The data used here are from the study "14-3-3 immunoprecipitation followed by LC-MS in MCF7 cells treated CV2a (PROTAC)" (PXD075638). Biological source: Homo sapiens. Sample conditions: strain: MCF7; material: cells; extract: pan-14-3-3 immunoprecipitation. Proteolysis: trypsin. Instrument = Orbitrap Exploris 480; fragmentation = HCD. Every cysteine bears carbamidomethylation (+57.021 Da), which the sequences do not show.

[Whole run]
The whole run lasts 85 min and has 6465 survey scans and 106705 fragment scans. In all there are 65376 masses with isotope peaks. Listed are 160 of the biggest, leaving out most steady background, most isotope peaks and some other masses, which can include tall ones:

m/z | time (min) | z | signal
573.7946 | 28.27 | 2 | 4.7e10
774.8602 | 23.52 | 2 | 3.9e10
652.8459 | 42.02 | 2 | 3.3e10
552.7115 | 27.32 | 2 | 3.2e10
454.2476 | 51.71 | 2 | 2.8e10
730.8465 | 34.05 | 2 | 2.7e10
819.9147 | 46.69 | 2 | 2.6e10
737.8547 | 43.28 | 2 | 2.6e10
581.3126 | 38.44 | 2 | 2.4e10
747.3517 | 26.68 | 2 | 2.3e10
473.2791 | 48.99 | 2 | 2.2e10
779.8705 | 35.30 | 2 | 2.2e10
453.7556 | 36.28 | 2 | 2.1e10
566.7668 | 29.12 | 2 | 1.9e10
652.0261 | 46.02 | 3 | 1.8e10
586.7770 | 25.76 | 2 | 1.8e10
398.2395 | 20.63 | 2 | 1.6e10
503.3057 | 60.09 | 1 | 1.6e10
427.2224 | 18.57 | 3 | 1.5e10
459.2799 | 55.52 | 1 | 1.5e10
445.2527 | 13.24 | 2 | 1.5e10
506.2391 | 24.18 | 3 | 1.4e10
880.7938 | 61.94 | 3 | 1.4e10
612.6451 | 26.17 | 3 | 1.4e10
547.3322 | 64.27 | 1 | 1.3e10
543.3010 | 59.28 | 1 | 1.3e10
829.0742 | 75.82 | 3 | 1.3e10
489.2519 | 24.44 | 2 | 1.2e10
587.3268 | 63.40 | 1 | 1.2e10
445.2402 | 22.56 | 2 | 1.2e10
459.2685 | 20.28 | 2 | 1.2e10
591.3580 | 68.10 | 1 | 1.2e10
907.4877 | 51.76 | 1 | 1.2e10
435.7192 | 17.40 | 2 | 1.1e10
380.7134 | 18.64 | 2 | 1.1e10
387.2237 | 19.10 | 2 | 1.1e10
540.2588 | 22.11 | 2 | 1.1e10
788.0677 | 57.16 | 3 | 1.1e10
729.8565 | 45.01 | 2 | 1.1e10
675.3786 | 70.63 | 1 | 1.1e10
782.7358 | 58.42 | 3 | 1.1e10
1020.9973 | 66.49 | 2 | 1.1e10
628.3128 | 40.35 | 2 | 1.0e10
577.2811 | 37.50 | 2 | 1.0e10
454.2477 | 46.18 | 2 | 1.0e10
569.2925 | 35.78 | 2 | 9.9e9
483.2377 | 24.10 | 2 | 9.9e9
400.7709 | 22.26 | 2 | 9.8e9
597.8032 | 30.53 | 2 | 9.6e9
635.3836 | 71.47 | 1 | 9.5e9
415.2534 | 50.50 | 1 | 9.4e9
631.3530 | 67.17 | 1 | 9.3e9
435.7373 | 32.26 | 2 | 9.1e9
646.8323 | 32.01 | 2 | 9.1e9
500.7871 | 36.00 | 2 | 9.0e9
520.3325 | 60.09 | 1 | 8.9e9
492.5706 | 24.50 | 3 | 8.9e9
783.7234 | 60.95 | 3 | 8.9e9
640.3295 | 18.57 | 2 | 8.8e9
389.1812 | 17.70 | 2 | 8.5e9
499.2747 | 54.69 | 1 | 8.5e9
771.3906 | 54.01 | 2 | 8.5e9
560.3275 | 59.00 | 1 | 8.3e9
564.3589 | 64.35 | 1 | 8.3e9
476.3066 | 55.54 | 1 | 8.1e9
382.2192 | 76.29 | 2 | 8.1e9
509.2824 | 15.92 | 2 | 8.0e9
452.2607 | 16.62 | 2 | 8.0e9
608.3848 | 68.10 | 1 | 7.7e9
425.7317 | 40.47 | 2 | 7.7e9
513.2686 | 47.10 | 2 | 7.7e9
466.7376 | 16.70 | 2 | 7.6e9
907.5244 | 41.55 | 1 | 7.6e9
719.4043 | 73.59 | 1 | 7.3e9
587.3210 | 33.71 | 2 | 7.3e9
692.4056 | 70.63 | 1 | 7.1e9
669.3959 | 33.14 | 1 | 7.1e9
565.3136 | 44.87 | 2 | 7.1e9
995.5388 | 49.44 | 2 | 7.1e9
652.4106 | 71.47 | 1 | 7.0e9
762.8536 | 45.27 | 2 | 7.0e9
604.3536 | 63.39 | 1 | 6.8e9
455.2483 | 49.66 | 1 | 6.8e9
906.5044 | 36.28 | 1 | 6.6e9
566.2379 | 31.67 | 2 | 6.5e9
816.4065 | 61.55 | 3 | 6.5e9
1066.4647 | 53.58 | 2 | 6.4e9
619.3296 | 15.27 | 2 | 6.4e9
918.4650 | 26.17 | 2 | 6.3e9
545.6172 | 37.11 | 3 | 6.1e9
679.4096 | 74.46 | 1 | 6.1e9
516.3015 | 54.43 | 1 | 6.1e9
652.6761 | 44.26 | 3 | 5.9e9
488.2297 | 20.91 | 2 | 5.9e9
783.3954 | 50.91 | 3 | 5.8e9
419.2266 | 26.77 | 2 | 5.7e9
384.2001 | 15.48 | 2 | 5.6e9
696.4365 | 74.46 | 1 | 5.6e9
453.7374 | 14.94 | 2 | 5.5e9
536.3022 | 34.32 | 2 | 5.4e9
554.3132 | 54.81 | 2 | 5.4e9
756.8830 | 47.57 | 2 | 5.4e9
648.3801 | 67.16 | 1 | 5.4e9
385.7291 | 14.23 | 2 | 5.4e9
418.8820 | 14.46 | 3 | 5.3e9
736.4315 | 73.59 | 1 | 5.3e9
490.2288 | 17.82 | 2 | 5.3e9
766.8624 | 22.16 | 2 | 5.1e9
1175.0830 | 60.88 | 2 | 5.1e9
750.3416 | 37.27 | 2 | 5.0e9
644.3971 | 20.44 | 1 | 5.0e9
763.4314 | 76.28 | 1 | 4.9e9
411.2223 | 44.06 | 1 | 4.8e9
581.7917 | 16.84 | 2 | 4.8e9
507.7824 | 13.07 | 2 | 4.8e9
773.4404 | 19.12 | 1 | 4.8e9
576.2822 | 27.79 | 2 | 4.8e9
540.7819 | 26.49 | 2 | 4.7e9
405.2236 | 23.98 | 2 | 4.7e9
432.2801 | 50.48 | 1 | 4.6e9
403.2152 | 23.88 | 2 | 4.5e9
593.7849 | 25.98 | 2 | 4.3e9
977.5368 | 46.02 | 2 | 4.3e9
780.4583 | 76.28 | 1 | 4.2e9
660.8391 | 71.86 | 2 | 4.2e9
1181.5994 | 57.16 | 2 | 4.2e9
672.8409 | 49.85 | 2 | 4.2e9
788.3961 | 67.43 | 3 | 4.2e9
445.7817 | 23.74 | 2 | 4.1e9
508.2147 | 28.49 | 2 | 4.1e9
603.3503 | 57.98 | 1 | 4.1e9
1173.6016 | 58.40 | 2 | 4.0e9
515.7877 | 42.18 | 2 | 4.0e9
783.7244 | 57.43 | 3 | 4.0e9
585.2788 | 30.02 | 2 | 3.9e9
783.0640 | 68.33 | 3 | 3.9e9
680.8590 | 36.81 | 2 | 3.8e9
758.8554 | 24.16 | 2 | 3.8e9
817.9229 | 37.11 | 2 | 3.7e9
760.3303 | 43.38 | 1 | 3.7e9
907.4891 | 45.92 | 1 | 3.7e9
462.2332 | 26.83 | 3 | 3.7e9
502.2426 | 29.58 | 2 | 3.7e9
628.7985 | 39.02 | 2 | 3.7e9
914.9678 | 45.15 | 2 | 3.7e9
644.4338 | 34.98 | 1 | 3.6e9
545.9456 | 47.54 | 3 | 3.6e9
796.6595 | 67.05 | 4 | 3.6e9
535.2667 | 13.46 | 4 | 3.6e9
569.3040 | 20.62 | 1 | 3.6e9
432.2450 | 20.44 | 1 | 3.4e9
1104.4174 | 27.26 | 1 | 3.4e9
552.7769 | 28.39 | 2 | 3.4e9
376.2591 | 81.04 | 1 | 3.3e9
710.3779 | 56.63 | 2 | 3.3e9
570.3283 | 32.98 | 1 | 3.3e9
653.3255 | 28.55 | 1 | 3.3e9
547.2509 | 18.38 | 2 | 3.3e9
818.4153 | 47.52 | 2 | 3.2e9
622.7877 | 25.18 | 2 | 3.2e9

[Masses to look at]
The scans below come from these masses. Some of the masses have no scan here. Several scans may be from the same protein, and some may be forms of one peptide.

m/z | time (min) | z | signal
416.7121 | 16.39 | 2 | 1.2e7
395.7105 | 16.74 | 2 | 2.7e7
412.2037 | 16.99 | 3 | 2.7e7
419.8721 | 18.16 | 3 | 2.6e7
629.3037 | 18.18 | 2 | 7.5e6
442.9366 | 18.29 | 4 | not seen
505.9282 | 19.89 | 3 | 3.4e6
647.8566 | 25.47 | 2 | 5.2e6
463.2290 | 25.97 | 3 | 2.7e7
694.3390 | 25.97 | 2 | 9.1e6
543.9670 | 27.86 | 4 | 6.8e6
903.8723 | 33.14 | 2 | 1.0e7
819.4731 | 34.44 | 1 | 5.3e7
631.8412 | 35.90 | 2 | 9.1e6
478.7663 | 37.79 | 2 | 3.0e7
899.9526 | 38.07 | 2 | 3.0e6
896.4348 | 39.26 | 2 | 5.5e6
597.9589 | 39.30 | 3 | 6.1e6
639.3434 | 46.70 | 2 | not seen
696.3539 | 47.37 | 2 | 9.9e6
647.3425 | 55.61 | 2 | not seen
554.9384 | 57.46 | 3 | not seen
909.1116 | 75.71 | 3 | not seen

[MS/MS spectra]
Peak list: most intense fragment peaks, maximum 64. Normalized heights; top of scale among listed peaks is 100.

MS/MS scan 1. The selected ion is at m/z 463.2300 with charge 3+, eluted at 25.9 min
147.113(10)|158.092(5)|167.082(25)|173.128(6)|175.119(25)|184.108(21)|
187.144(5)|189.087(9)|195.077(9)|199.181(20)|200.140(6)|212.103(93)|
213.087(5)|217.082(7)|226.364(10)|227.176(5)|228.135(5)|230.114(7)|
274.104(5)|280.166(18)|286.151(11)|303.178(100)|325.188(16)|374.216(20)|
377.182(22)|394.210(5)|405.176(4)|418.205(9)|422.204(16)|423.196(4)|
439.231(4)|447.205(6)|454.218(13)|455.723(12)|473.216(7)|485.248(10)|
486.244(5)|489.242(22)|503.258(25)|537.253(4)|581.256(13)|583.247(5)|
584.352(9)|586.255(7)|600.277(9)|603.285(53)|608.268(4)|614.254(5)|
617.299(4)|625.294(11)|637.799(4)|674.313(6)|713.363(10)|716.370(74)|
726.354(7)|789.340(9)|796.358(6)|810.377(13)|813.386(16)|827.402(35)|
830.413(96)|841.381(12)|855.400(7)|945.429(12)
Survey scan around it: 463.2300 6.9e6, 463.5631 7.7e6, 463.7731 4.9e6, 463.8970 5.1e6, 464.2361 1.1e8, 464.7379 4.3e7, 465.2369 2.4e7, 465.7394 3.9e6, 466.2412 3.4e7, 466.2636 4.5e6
Plausible peptides:
1. ILSEGVDHCMVK 0.90
From: E3 ubiquitin-protein ligase MYCBP2 (MYCBP2, O75592)
Fragment ions: y1 at 147.113, a2 at 199.181, b2 at 227.176, y8++ at 473.216, y4 at 537.253, y10++ at 581.256, y11++ at 637.799, y5 at 674.313, y6 at 789.340, y8 at 945.429

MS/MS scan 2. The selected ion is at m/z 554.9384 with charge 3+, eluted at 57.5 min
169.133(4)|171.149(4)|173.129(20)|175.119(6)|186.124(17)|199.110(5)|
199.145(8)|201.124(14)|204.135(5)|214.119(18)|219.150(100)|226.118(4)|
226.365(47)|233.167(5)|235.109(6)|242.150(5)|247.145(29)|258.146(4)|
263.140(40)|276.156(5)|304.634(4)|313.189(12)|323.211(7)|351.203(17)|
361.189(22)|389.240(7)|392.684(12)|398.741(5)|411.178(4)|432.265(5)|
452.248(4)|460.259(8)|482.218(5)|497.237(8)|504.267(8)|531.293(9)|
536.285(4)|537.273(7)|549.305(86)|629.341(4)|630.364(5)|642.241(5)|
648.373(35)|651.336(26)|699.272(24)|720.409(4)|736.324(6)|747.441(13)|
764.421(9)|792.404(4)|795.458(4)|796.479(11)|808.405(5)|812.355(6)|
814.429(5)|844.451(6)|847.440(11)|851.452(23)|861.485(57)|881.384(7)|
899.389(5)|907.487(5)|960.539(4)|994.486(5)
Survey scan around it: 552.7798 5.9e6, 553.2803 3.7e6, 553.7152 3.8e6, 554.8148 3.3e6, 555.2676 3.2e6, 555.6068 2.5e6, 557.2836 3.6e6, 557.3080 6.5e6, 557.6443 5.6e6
Plausible peptides:
1. CLHACGISLFDLEK 0.99
From: E3 ubiquitin-protein ligase MYCBP2 (MYCBP2, O75592)
Fragment ions: y2-H2O at 258.146, y2 at 276.156, y3 at 389.240, b3 at 411.178, b4 at 482.218, y4 at 504.267, y5 at 651.336, b6 at 699.272, y6 at 764.421, b7 at 812.355, y7 at 851.452, b8-H2O at 881.384, b8 at 899.389
Probable co-eluting peptide: FVNVVPTFGK (2+, m/z 554.31): y2 at 204.135, b2 at 247.145, y3 at 351.203, b3 at 361.189, y4 at 452.248, b4 at 460.259, y5 at 549.305, y6 at 648.373, y7 at 747.441, y8 at 861.485

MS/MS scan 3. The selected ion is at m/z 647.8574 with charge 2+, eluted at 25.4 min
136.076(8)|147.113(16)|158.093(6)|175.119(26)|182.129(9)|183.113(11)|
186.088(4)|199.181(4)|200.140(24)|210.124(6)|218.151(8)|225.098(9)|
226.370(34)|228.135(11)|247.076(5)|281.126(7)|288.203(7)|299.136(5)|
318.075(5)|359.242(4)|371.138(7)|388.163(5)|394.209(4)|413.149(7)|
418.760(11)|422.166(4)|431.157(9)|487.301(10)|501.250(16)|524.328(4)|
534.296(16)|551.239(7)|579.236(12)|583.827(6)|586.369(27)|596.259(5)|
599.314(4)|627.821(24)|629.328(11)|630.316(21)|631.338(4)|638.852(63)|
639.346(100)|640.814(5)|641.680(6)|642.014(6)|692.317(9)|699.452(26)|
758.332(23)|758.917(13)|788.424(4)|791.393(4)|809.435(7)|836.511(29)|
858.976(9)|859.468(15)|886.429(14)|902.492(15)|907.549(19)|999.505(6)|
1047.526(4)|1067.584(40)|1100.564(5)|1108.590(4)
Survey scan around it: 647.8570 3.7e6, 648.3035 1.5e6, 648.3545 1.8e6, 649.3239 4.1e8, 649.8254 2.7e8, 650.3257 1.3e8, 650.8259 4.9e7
Plausible peptides:
1. QVCAHIVQAIR 0.99
From: E3 ubiquitin-protein ligase MYCBP2 (MYCBP2, O75592)
Fragment ions: y1-NH3 at 158.093, y1 at 175.119, a2 at 200.140, b2-H2O at 210.124, b2 at 228.135, y2 at 288.203, y3 at 359.242, b3-NH3 at 371.138, b3 at 388.163, y7++ at 418.760, y4 at 487.301, y9++ at 534.296, b5-NH3 at 579.236, y10++ at 583.827, y5 at 586.369, b5 at 596.259, parent-H2O++ at 638.852, parent-NH3++ at 639.346, b6-NH3 at 692.317, y6 at 699.452, b7-NH3 at 791.393, y7 at 836.511, y8 at 907.549, y9 at 1067.584

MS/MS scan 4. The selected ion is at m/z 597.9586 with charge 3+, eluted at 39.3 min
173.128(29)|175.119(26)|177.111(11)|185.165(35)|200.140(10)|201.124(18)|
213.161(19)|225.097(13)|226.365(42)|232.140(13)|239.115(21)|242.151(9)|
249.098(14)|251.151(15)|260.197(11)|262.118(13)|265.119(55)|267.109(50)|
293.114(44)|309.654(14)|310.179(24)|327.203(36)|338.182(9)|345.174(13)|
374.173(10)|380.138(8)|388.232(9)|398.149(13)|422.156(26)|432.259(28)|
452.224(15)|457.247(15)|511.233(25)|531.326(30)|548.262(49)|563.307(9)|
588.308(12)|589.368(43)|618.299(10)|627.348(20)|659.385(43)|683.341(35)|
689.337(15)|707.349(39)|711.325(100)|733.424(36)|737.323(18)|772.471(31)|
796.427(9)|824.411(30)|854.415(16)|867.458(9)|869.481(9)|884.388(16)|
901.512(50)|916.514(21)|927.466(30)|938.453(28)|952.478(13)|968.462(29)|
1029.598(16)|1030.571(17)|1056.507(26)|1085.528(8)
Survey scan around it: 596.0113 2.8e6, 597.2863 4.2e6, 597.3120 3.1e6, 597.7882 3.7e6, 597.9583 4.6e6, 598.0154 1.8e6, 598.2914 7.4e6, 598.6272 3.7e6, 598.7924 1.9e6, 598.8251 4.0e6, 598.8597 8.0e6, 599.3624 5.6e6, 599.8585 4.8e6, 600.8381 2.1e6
Plausible peptides:
1. LHSNPSAFNIYCNVR 0.99
From: E3 ubiquitin-protein ligase MYCBP2 (MYCBP2, O75592)
Fragment ions: y1 at 175.119, b2 at 251.151, b6-H2O++ at 309.654, b3 at 338.182, b7-H2O++ at 345.174, y3 at 388.232, b4 at 452.224, y4 at 548.262, b6-H2O at 618.299, b7-H2O at 689.337, b7 at 707.349, y5 at 711.325, y6 at 824.411, b8 at 854.415, y7 at 938.453, b9 at 968.462, y8 at 1085.528
Probable co-eluting peptide: HEMLPEFYK (2+, m/z 597.29): b2 at 267.109, y2 at 310.179, b3 at 398.149, y3 at 457.247, b4 at 511.233, y5 at 683.341, y6 at 796.427, y7 at 927.466, y8 at 1056.507

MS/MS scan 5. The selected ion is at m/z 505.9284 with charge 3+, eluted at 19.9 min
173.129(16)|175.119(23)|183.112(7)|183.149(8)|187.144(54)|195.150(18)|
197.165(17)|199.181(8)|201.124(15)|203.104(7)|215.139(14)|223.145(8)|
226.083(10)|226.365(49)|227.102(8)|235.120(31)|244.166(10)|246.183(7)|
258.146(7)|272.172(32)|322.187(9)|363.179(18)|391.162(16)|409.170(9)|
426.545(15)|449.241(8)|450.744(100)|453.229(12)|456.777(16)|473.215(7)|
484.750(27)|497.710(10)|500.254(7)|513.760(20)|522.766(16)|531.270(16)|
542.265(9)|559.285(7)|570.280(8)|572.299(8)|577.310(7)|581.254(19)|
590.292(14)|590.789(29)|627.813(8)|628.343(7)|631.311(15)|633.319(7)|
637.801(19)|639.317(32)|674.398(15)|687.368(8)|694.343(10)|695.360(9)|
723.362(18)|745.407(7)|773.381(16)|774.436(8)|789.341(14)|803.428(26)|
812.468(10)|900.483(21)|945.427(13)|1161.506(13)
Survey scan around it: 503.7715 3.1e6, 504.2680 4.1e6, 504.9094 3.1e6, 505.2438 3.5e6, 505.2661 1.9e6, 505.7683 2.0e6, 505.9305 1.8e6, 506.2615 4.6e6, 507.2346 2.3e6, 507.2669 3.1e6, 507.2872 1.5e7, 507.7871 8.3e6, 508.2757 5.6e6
Relative to scan 1, this peptide measures about 128.10 Da heavier. Recurring here: that scan's y6, y8, y8++, y10++ and y11++.
Plausible peptides:
1. KILSEGVDHCMVK 0.90
From: E3 ubiquitin-protein ligase MYCBP2 (MYCBP2, O75592)
Fragment ions: y2 at 246.183, y8++ at 473.215, parent-NH3+++ at 500.254, b10++ at 570.280, y10++ at 581.254, y11++ at 637.801, y12++ at 694.343, y6 at 789.341, y8 at 945.427, y10 at 1161.506

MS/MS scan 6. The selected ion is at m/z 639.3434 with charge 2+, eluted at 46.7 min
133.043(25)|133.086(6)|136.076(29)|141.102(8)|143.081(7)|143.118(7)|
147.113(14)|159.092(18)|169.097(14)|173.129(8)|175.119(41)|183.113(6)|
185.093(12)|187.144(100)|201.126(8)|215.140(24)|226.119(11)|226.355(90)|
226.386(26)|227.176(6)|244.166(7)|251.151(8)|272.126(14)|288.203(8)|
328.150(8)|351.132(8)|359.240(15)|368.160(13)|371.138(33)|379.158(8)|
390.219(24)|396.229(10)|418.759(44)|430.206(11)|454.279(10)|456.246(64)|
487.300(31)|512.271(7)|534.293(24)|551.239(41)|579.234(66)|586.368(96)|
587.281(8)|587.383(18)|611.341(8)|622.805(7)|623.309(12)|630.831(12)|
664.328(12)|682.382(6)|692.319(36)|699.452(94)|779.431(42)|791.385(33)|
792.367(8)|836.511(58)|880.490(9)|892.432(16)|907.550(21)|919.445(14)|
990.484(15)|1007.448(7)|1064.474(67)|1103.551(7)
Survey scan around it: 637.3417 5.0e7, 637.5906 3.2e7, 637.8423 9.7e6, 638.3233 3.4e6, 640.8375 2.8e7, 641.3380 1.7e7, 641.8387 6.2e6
Relative to scan 3, this peptide measures about 17.03 Da lighter. Shared peaks include scan 3's y3, y4, y5, y6, y7, y7++, y8 and y9++. Moved by the same mass: that scan's b3 to 371.138, b5 to 579.234.
Plausible peptides:
1. [-17.0265]-QVCAHIVQAIR 0.99
From: E3 ubiquitin-protein ligase MYCBP2 (MYCBP2, O75592)
Fragment ions: Imm-C(cam) at 133.043, y1 at 175.119, a2 at 183.113, internal-HI at 251.151, y2 at 288.203, y3 at 359.240, b3 at 371.138, y7++ at 418.759, y8++ at 454.279, y4 at 487.300, y9++ at 534.293, a5 at 551.239, b5 at 579.234, y5 at 586.368, parent-NH3++ at 630.831, a6 at 664.328, b6 at 692.319, y6 at 699.452, b7 at 791.385, y7 at 836.511, y8 at 907.550, b8 at 919.445, b9 at 990.484

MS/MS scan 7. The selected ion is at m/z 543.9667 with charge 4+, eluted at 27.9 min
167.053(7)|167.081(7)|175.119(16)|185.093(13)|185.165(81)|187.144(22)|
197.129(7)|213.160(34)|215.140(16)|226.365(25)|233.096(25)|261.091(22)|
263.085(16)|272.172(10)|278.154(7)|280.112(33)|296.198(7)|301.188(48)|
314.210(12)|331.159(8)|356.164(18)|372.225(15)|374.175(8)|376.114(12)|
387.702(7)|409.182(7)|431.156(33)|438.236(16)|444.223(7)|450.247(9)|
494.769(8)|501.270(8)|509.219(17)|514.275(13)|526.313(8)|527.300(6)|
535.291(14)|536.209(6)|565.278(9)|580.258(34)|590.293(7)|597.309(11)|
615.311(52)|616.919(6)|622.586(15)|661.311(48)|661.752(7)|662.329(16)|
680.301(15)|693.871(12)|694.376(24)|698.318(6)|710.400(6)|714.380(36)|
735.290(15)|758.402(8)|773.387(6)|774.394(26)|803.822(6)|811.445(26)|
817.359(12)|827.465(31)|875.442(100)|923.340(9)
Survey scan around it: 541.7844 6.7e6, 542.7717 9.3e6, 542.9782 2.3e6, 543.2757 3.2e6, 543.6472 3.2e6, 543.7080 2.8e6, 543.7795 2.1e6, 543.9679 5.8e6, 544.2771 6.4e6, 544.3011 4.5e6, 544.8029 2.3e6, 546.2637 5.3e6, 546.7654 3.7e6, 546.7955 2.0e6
Plausible peptides:
1. CFGTTHFCNACHDDFQR 0.90
From: E3 ubiquitin-protein ligase MYCBP2 (MYCBP2, O75592)
Fragment ions: y1 at 175.119, a2 at 280.112, y6++ at 409.182, y3 at 450.247, y12+++ at 536.209, y4 at 565.278, y15+++ at 622.586, y10++ at 661.752, y5 at 680.301, y11++ at 735.290, y12++ at 803.822, y6 at 817.359

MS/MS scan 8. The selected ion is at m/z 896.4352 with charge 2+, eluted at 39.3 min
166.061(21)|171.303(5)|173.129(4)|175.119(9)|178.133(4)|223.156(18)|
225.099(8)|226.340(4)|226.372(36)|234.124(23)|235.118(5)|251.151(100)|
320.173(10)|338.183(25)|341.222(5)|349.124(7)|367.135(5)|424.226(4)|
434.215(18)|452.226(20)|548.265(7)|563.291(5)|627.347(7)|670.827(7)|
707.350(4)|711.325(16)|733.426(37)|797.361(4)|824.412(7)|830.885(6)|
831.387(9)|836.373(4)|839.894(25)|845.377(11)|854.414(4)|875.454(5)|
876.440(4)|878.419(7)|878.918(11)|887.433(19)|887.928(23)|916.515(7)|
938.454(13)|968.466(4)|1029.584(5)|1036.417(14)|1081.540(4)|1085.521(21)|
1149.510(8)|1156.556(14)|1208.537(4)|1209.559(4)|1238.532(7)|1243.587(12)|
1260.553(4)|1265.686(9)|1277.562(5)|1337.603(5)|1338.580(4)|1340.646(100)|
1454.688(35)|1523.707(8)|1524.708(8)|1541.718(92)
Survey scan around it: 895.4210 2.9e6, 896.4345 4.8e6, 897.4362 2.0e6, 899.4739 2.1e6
The same neutral mass as scan 4, in a different charge state and at about the same time. The peaks in common include that scan's b8, b9, y1, y4, y5, y6, y7 and y8.
Plausible peptides:
1. LHSNPSAFNIYCNVR 0.99
From: E3 ubiquitin-protein ligase MYCBP2 (MYCBP2, O75592)
Fragment ions: y1 at 175.119, a2 at 223.156, internal-HS at 225.099, b2 at 251.151, b3-H2O at 320.173, b3 at 338.183, b4-H2O at 434.215, b4 at 452.226, y4 at 548.265, y11++ at 670.827, b7 at 707.350, y5 at 711.325, y6 at 824.412, y14-H2O++ at 830.885, y14-NH3++ at 831.387, y14++ at 839.894, b8 at 854.414, parent-H2O++ at 887.433, parent-NH3++ at 887.928, y7 at 938.454, b9 at 968.466, b10 at 1081.540, y8 at 1085.521, y9 at 1156.556, y10 at 1243.587, y11 at 1340.646, y12 at 1454.688, y13-H2O at 1523.707, y13-NH3 at 1524.708, y13 at 1541.718

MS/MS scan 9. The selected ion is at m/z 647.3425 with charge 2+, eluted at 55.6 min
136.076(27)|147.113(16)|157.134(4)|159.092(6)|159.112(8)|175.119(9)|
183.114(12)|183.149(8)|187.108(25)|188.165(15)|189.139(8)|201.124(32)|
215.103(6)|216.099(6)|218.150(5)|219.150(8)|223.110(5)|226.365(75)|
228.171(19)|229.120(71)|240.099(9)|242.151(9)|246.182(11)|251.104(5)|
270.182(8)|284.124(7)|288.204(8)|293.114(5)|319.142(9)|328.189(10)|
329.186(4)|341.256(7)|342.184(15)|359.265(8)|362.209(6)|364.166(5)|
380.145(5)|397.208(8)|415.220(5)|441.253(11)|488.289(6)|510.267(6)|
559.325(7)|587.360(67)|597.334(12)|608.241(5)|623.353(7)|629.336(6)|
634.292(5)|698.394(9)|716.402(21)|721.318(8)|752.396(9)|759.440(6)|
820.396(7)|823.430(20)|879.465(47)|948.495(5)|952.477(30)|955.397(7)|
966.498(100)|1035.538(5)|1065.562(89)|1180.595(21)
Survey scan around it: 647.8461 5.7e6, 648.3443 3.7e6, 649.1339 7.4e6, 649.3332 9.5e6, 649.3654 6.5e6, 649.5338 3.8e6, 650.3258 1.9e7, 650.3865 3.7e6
Plausible peptides:
1. LDVSYEPMIVK 0.99
From: E3 ubiquitin-protein ligase MYCBP2 (MYCBP2, O75592)
Fragment ions: Imm-Y at 136.076, y1 at 147.113, internal-VS-CO at 159.112, internal-VS at 187.108, a2 at 201.124, internal-DV at 215.103, internal-SY-CO at 223.110, y2-H2O at 228.171, b2 at 229.120, y2 at 246.182, internal-SY at 251.104, internal-YE at 293.114, b3 at 328.189, y3-H2O at 341.256, internal-PMI at 342.184, y3 at 359.265, internal-SYE at 380.145, b4-H2O at 397.208, b4 at 415.220, internal-PMIV at 441.253, y5 at 587.360, y6-H2O at 698.394, y6 at 716.402, y7 at 879.465, y8-H2O at 948.495, y8 at 966.498, y9 at 1065.562, y10 at 1180.595

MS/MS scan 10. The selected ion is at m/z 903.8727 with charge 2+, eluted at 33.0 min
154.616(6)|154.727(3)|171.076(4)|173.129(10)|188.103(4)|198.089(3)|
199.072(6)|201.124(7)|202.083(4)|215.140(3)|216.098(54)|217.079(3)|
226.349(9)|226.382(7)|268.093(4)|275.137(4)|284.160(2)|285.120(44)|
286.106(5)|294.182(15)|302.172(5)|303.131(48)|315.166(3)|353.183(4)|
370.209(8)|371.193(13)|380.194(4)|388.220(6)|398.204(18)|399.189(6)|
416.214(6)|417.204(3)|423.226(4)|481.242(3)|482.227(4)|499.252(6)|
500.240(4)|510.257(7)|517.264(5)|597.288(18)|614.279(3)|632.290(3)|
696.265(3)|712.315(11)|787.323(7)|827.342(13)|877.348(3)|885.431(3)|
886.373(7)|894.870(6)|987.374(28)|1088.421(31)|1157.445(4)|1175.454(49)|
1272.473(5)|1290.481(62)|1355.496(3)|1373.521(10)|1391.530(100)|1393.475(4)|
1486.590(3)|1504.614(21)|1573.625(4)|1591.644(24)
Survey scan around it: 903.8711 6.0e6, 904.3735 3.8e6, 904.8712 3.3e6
Plausible peptides:
1. TNSLTDSTCDDSSEFK 0.99
From: E3 ubiquitin-protein ligase MYCBP2 (MYCBP2, O75592)
Fragment ions: internal-SL-CO at 173.129, a2 at 188.103, b2-H2O at 198.089, b2-NH3 at 199.072, internal-SL at 201.124, internal-NS at 202.083, internal-LT at 215.140, b2 at 216.098, a3 at 275.137, internal-SLT-H2O at 284.160, b3-H2O at 285.120, b3-NH3 at 286.106, y2 at 294.182, internal-SLT at 302.172, b3 at 303.131, internal-NSL at 315.166, a4 at 388.220, b4-H2O at 398.204, b4-NH3 at 399.189, b4 at 416.214, y3 at 423.226, b5-H2O at 499.252, b5-NH3 at 500.240, y4 at 510.257, b5 at 517.264, y5 at 597.288, b6-H2O at 614.279, b6 at 632.290, y12++ at 696.265, y6 at 712.315, y14-H2O++ at 787.323, y7 at 827.342, parent-H2O++ at 894.870, y8 at 987.374, y9 at 1088.421, y10-H2O at 1157.445, y10 at 1175.454, y11-H2O at 1272.473, y11 at 1290.481, y12-H2O at 1373.521, y12 at 1391.530, y13-H2O at 1486.590, y13 at 1504.614, y14-H2O at 1573.625, y14 at 1591.644

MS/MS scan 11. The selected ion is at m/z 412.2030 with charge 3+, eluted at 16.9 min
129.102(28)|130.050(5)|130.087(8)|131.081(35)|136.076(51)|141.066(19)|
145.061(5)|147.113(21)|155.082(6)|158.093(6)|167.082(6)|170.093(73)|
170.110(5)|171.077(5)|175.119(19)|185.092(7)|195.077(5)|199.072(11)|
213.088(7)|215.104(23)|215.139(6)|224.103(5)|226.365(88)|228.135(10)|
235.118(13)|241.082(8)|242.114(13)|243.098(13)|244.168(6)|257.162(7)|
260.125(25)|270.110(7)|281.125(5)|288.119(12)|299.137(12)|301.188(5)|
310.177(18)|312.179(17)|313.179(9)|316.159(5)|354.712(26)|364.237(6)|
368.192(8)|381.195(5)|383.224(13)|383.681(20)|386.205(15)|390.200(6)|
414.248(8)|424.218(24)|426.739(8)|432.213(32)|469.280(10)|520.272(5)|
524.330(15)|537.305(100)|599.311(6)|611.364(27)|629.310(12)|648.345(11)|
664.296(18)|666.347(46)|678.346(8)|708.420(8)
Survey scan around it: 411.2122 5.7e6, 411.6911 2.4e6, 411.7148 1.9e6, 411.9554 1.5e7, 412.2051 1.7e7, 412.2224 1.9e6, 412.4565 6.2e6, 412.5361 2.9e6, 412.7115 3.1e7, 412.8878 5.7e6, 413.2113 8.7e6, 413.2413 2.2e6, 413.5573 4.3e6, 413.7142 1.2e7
Plausible peptides:
1. EELPHCPAGPK 0.90
From: E3 ubiquitin-protein ligase MYCBP2 (MYCBP2, O75592)
Fragment ions: y1-H2O at 129.102, y1-NH3 at 130.087, y1 at 147.113, b2-H2O at 241.082, y2 at 244.168, y3 at 301.188, y7++ at 383.681, y8++ at 432.213, y5 at 469.280, y6 at 629.310

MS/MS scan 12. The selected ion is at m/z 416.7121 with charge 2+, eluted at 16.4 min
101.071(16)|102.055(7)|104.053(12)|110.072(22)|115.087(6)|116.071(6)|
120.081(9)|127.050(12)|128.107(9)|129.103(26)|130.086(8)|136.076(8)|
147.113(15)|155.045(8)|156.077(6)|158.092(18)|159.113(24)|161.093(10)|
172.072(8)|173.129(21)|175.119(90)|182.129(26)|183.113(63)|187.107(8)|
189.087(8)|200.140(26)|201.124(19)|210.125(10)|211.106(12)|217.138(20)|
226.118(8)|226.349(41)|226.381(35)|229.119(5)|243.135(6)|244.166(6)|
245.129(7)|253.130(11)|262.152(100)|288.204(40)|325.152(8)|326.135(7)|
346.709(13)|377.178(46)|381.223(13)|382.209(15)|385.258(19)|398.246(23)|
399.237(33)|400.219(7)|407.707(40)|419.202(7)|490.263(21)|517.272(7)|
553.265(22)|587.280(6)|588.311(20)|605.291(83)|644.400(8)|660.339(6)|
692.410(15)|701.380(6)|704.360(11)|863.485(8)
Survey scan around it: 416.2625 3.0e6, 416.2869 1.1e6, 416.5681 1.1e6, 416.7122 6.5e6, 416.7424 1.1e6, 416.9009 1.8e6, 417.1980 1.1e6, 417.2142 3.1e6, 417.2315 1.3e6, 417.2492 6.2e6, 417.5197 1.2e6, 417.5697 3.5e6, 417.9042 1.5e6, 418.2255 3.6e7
Plausible peptides:
1. QVDLDSR 0.99
From: E3 ubiquitin-protein ligase MYCBP2 (MYCBP2, O75592)
Fragment ions: a1 at 101.071, y1-NH3 at 158.092, y1 at 175.119, a2 at 200.140, internal-DL-CO at 201.124, b2-H2O at 210.125, b2-NH3 at 211.106, internal-DL at 229.119, y2 at 262.152, b3-H2O at 325.152, b3-NH3 at 326.135, y3 at 377.178, parent-H2O++ at 407.707, y4 at 490.263, b5-H2O at 553.265, y5-H2O at 587.280, y5 at 605.291, y6 at 704.360

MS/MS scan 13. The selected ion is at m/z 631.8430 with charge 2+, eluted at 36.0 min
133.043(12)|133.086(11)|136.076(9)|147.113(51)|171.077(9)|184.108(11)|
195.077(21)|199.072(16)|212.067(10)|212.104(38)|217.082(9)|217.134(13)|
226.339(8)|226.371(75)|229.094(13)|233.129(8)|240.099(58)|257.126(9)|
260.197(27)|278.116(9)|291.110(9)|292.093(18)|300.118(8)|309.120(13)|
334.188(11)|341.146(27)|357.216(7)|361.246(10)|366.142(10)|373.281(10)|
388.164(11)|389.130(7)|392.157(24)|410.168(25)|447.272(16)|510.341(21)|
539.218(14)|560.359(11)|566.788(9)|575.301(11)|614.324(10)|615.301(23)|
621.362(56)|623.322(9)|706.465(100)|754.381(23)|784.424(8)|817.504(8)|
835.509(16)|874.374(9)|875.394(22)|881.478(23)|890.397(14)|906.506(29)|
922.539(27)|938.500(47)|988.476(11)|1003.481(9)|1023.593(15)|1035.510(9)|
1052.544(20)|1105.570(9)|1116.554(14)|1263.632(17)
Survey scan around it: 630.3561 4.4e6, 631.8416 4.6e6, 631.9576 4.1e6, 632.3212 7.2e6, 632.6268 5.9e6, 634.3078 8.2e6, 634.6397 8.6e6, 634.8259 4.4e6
Plausible peptides:
1. [-17.0265]-QQTSEPVHILK 0.99
From: E3 ubiquitin-protein ligase MYCBP2 (MYCBP2, O75592)
Fragment ions: y1 at 147.113, a2 at 212.104, b2 at 240.099, y2 at 260.197, internal-PVH at 334.188, b3 at 341.146, y3 at 373.281, b4-H2O at 410.168, internal-PVHI at 447.272, y4 at 510.341, b5-H2O at 539.218, internal-PVHIL at 560.359, parent-NH3++ at 623.322, y6 at 706.465, y7-H2O at 817.504, y7 at 835.509, b8 at 890.397, y8 at 922.539, b9 at 1003.481, y9 at 1023.593, b10 at 1116.554
Probable co-eluting peptide: NPNGPYPYTLK (2+, m/z 632.32): y3 at 361.246, y5 at 621.362, y6 at 784.424, y7 at 881.478, y8 at 938.500, y9 at 1052.544

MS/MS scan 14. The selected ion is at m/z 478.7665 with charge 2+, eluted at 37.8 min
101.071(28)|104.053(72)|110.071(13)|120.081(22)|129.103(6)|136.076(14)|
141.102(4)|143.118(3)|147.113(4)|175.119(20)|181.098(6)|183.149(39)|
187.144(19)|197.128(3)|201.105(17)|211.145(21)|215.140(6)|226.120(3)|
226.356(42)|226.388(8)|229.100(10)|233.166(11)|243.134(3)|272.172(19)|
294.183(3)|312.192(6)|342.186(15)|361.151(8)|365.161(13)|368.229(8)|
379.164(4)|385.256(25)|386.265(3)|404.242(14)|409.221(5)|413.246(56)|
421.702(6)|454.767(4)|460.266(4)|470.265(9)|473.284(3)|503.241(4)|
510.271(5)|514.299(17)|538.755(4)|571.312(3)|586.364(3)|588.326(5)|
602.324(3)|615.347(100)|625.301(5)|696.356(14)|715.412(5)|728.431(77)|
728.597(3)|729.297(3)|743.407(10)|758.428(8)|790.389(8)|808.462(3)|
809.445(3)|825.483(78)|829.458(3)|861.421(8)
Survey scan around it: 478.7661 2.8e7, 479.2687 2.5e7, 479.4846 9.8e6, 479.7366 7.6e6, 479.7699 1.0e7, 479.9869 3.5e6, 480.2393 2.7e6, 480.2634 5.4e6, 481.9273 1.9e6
Plausible peptides:
1. MPLTEPLR 0.99
From: E3 ubiquitin-protein ligase MYCBP2 (MYCBP2, O75592)
Fragment ions: Imm-M at 104.053, y1 at 175.119, internal-PL-CO at 183.149, internal-LT-CO at 187.144, internal-LT-H2O at 197.128, a2 at 201.105, internal-PL at 211.145, internal-LT at 215.140, b2 at 229.100, internal-PLT-H2O at 294.183, internal-PLT at 312.192, b3 at 342.186, y3-NH3 at 368.229, y3 at 385.256, y7-H2O++ at 404.242, y7++ at 413.246, y4 at 514.299, y5 at 615.347, y6 at 728.431, y7-NH3 at 808.462, y7 at 825.483

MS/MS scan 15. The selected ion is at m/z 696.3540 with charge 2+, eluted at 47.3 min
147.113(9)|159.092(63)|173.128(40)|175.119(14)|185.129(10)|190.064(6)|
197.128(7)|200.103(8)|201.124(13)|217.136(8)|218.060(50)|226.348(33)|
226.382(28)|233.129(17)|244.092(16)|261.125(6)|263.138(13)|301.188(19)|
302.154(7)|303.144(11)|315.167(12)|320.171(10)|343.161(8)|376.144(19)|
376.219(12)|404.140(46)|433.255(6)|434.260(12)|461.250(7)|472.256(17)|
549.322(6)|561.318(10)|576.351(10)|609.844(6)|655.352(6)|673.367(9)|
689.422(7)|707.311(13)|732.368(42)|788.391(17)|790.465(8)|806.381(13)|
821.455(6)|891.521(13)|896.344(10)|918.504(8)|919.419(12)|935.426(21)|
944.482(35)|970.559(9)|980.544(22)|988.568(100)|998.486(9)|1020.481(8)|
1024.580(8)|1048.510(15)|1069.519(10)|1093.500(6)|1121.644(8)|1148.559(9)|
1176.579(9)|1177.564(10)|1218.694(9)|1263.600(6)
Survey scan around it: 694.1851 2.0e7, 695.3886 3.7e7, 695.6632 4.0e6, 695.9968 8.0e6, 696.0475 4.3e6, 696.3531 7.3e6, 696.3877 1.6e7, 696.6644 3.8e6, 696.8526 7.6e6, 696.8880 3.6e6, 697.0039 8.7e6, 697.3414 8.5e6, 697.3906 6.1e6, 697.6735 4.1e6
Plausible peptides:
1. CGWPTTITVQTK 0.99
From: E3 ubiquitin-protein ligase MYCBP2 (MYCBP2, O75592)
Fragment ions: y1 at 147.113, Imm-W at 159.092, a2 at 190.064, b2 at 218.060, a3 at 376.144, y3 at 376.219, b3 at 404.140, y6 at 689.422, y7 at 790.465, y8 at 891.521, y9-H2O at 970.559, y9 at 988.568, b9-H2O at 998.486
Probable co-eluting peptide: RLQQELDDATMDLEQQR (3+, m/z 697.00): y1 at 175.119, b5 at 655.352, y5 at 673.367, y6 at 788.391, y8 at 1020.481

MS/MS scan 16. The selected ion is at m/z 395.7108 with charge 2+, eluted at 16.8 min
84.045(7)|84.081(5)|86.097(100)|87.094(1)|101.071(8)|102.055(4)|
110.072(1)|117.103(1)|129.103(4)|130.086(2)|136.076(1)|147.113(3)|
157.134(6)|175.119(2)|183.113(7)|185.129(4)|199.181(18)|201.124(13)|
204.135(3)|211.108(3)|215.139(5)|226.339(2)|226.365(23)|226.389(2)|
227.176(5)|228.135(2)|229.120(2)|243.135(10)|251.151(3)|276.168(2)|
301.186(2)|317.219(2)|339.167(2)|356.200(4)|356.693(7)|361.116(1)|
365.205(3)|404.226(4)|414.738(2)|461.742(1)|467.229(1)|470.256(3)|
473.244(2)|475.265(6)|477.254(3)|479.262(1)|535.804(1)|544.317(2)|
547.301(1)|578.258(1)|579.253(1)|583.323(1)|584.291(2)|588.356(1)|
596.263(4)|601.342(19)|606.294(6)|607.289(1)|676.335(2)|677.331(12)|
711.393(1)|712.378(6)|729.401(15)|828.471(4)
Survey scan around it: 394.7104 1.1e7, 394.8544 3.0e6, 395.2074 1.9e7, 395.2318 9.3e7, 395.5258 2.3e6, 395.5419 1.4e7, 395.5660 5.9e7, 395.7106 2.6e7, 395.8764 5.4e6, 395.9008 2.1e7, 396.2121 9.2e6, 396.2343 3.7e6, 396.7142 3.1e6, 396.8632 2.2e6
Plausible peptides:
1. LAECIGK 0.99
From: E3 ubiquitin-protein ligase MYCBP2 (MYCBP2, O75592)
Fragment ions: Imm-E-H2O at 84.045, Imm-K-NH3 at 84.081, Imm-L/I at 86.097, Imm-E at 102.055, y1-H2O at 129.103, y1-NH3 at 130.086, y1 at 147.113, a2 at 157.134, b2 at 185.129, y2 at 204.135, y3 at 317.219, y6++ at 339.167, internal-AEC at 361.116, y4 at 477.254, y5 at 606.294, y6 at 677.331
Probable co-eluting peptide: LLEVQGSRPGK (3+, m/z 395.23): b2 at 227.176, y3 at 301.186, y6 at 601.342, y7 at 729.401, y8 at 828.471

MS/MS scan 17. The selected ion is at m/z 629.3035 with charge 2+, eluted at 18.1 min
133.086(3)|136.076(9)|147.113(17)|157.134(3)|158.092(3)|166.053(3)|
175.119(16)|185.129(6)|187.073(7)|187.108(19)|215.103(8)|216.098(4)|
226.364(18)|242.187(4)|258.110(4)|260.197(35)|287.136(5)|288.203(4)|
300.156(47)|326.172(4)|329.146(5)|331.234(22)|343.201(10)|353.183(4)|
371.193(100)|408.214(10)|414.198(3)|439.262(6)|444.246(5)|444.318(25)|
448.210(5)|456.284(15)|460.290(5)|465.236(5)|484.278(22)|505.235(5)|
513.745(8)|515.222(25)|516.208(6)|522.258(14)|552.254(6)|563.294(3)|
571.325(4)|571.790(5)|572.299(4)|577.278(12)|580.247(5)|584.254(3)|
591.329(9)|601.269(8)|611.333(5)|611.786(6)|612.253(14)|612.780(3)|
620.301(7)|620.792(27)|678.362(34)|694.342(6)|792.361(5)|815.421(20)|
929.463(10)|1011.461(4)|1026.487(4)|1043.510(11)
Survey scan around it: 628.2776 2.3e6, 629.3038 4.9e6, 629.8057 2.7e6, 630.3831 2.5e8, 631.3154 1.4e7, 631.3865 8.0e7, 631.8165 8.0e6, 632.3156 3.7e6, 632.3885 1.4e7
Plausible peptides:
1. DVNNHSMTAIR 0.99
From: E3 ubiquitin-protein ligase MYCBP2 (MYCBP2, O75592)
Fragment ions: y1-NH3 at 158.092, y1 at 175.119, a2 at 187.108, b2 at 215.103, y2 at 288.203, b3 at 329.146, y7++ at 408.214, y4 at 460.290, y8++ at 465.236, y9-NH3++ at 513.745, y9++ at 522.258, a5 at 552.254, y10++ at 571.790, b5 at 580.247, y5 at 591.329, parent-H2O++ at 620.301, parent-NH3++ at 620.792, y6 at 678.362, y7 at 815.421, y8 at 929.463, y9-NH3 at 1026.487, y9 at 1043.510

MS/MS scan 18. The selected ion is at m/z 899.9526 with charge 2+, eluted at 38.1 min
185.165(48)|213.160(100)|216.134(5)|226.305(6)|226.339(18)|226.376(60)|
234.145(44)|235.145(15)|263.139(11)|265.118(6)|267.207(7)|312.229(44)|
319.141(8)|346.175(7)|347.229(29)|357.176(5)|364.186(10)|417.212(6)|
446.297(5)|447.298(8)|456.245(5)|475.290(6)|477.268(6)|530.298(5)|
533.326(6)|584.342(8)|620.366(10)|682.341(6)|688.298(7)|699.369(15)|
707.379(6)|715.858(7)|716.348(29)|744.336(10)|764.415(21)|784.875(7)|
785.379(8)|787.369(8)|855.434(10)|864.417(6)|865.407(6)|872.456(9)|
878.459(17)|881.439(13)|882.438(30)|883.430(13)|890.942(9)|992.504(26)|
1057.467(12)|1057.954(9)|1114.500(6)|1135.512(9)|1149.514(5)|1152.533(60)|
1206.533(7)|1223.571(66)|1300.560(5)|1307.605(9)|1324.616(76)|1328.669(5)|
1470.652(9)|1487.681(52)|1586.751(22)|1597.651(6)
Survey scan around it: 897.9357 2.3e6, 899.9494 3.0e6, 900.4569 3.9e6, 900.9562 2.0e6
Plausible peptides:
1. IVVYTACNNGSSSVISK 0.99
From: E3 ubiquitin-protein ligase MYCBP2 (MYCBP2, O75592)
Fragment ions: a2 at 185.165, b2 at 213.160, y2-H2O at 216.134, y2 at 234.145, internal-VY-CO at 235.145, internal-VY at 263.139, internal-YT at 265.118, b3 at 312.229, internal-VYT-H2O at 346.175, y3 at 347.229, internal-VYT at 364.186, y4 at 446.297, a4 at 447.298, b4 at 475.290, y5 at 533.326, y6 at 620.366, y8 at 764.415, y15-H2O++ at 784.875, y15-H2O++ isotope at 785.379, y9 at 878.459, parent-H2O++ at 890.942, y10 at 992.504, y11-NH3 at 1135.512, y11 at 1152.533, y12-NH3 at 1206.533, y12 at 1223.571, y13 at 1324.616, y14-NH3 at 1470.652, y14 at 1487.681, y15 at 1586.751

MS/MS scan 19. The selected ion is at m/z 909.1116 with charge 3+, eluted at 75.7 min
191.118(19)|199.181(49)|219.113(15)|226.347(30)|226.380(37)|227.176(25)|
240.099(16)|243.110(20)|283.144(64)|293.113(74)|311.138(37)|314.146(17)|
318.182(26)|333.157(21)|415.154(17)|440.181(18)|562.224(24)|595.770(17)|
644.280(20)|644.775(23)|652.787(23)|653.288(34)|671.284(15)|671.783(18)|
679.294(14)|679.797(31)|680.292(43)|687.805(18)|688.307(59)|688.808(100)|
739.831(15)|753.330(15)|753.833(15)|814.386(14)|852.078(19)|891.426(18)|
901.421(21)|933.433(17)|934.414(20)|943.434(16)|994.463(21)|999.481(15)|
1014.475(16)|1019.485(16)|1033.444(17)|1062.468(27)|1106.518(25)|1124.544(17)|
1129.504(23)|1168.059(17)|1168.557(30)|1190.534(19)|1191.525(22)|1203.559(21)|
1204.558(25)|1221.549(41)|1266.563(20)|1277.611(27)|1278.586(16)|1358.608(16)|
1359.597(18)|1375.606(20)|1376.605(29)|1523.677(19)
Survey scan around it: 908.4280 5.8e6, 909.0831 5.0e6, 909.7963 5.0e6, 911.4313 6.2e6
Plausible peptides:
1. AVFASFLWHEGIVHDAMACSSFLK isolated at M+2 0.90
From: E3 ubiquitin-protein ligase MYCBP2 (MYCBP2, O75592)
Fragment ions: b3 at 318.182, y16++ at 901.421, y8 at 943.434, y17++ at 994.463, y9 at 1014.475, b20-H2O++ at 1106.518, y19++ at 1124.544, y10 at 1129.504, y20++ at 1168.059, y20++ isotope at 1168.557, y11 at 1266.563

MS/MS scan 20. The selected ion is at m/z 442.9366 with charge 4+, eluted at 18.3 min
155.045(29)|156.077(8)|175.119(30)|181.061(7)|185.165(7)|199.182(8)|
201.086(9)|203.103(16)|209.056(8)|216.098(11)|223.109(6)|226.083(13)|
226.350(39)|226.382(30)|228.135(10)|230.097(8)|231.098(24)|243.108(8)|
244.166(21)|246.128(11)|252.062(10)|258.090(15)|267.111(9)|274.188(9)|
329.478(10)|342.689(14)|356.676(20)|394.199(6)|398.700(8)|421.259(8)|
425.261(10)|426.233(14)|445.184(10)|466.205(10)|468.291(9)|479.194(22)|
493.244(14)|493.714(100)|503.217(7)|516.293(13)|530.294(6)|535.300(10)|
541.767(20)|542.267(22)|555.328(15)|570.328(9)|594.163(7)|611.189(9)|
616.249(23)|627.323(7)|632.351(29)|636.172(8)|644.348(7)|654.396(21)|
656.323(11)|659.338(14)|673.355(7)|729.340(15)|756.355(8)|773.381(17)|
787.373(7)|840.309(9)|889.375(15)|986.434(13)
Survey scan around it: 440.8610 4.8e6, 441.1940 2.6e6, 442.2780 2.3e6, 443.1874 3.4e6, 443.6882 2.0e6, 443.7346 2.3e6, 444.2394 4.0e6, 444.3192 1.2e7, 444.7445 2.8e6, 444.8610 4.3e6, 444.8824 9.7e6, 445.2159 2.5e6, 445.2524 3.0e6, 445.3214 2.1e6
Plausible peptides:
1. NEEHCLPCLHGCDK 0.90
From: E3 ubiquitin-protein ligase MYCBP2 (MYCBP2, O75592)
Fragment ions: a2 at 216.098, b2-H2O at 226.083, y4-H2O++ at 231.098, y8+++ at 329.478, y7++ at 445.184, y11+++ at 466.205, y4 at 479.194, y8++ at 493.714, y5 at 616.249, y6 at 729.340, y7 at 889.375, y8 at 986.434

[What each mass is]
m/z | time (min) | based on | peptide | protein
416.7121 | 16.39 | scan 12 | QVDLDSR | MYCBP2
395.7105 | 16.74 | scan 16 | LAECIGK | MYCBP2
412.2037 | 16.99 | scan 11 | EELPHCPAGPK | MYCBP2
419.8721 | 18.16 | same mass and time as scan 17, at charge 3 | DVNNHSMTAIR | MYCBP2
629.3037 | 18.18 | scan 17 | DVNNHSMTAIR | MYCBP2
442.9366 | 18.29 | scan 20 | NEEHCLPCLHGCDK | MYCBP2
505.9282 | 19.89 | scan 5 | KILSEGVDHCMVK | MYCBP2
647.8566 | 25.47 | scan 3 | QVCAHIVQAIR | MYCBP2
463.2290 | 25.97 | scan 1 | ILSEGVDHCMVK | MYCBP2
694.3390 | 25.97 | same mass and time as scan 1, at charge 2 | ILSEGVDHCMVK | MYCBP2
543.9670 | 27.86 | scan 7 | CFGTTHFCNACHDDFQR | MYCBP2
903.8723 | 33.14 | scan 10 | TNSLTDSTCDDSSEFK | MYCBP2
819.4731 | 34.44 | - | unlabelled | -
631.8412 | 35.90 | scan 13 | [-17.0265]-QQTSEPVHILK | MYCBP2
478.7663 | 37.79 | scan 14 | MPLTEPLR | MYCBP2
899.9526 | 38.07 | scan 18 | IVVYTACNNGSSSVISK | MYCBP2
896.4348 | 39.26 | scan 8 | LHSNPSAFNIYCNVR | MYCBP2
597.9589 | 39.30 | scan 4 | LHSNPSAFNIYCNVR | MYCBP2
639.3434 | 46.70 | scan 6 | [-17.0265]-QVCAHIVQAIR | MYCBP2
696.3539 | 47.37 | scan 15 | CGWPTTITVQTK | MYCBP2
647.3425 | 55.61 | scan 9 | LDVSYEPMIVK | MYCBP2
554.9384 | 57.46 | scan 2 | CLHACGISLFDLEK | MYCBP2
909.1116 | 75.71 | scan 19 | AVFASFLWHEGIVHDAMACSSFLK isolated at M+2 | MYCBP2

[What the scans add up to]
- Scans 1, 2, 3, 4, 5, 6, 7, 8, 9, 10, 11, 12, 13, 14, 15, 16, 17, 18, 19 and 20: 18 peptides of E3 ubiquitin-protein ligase MYCBP2 (MYCBP2, O75592). These scans cover residues 141-155, 427-437, 505-518, 639-655, 1398-1408, 1494-1500, 1507-1519, 2281-2292, 2356-2366, 2886-2893, 2943-2958, 3033-3056, 3828-3834, 3968-3978, 4402-4415, 4610-4626 and 4633-4643 of its 4678 residues.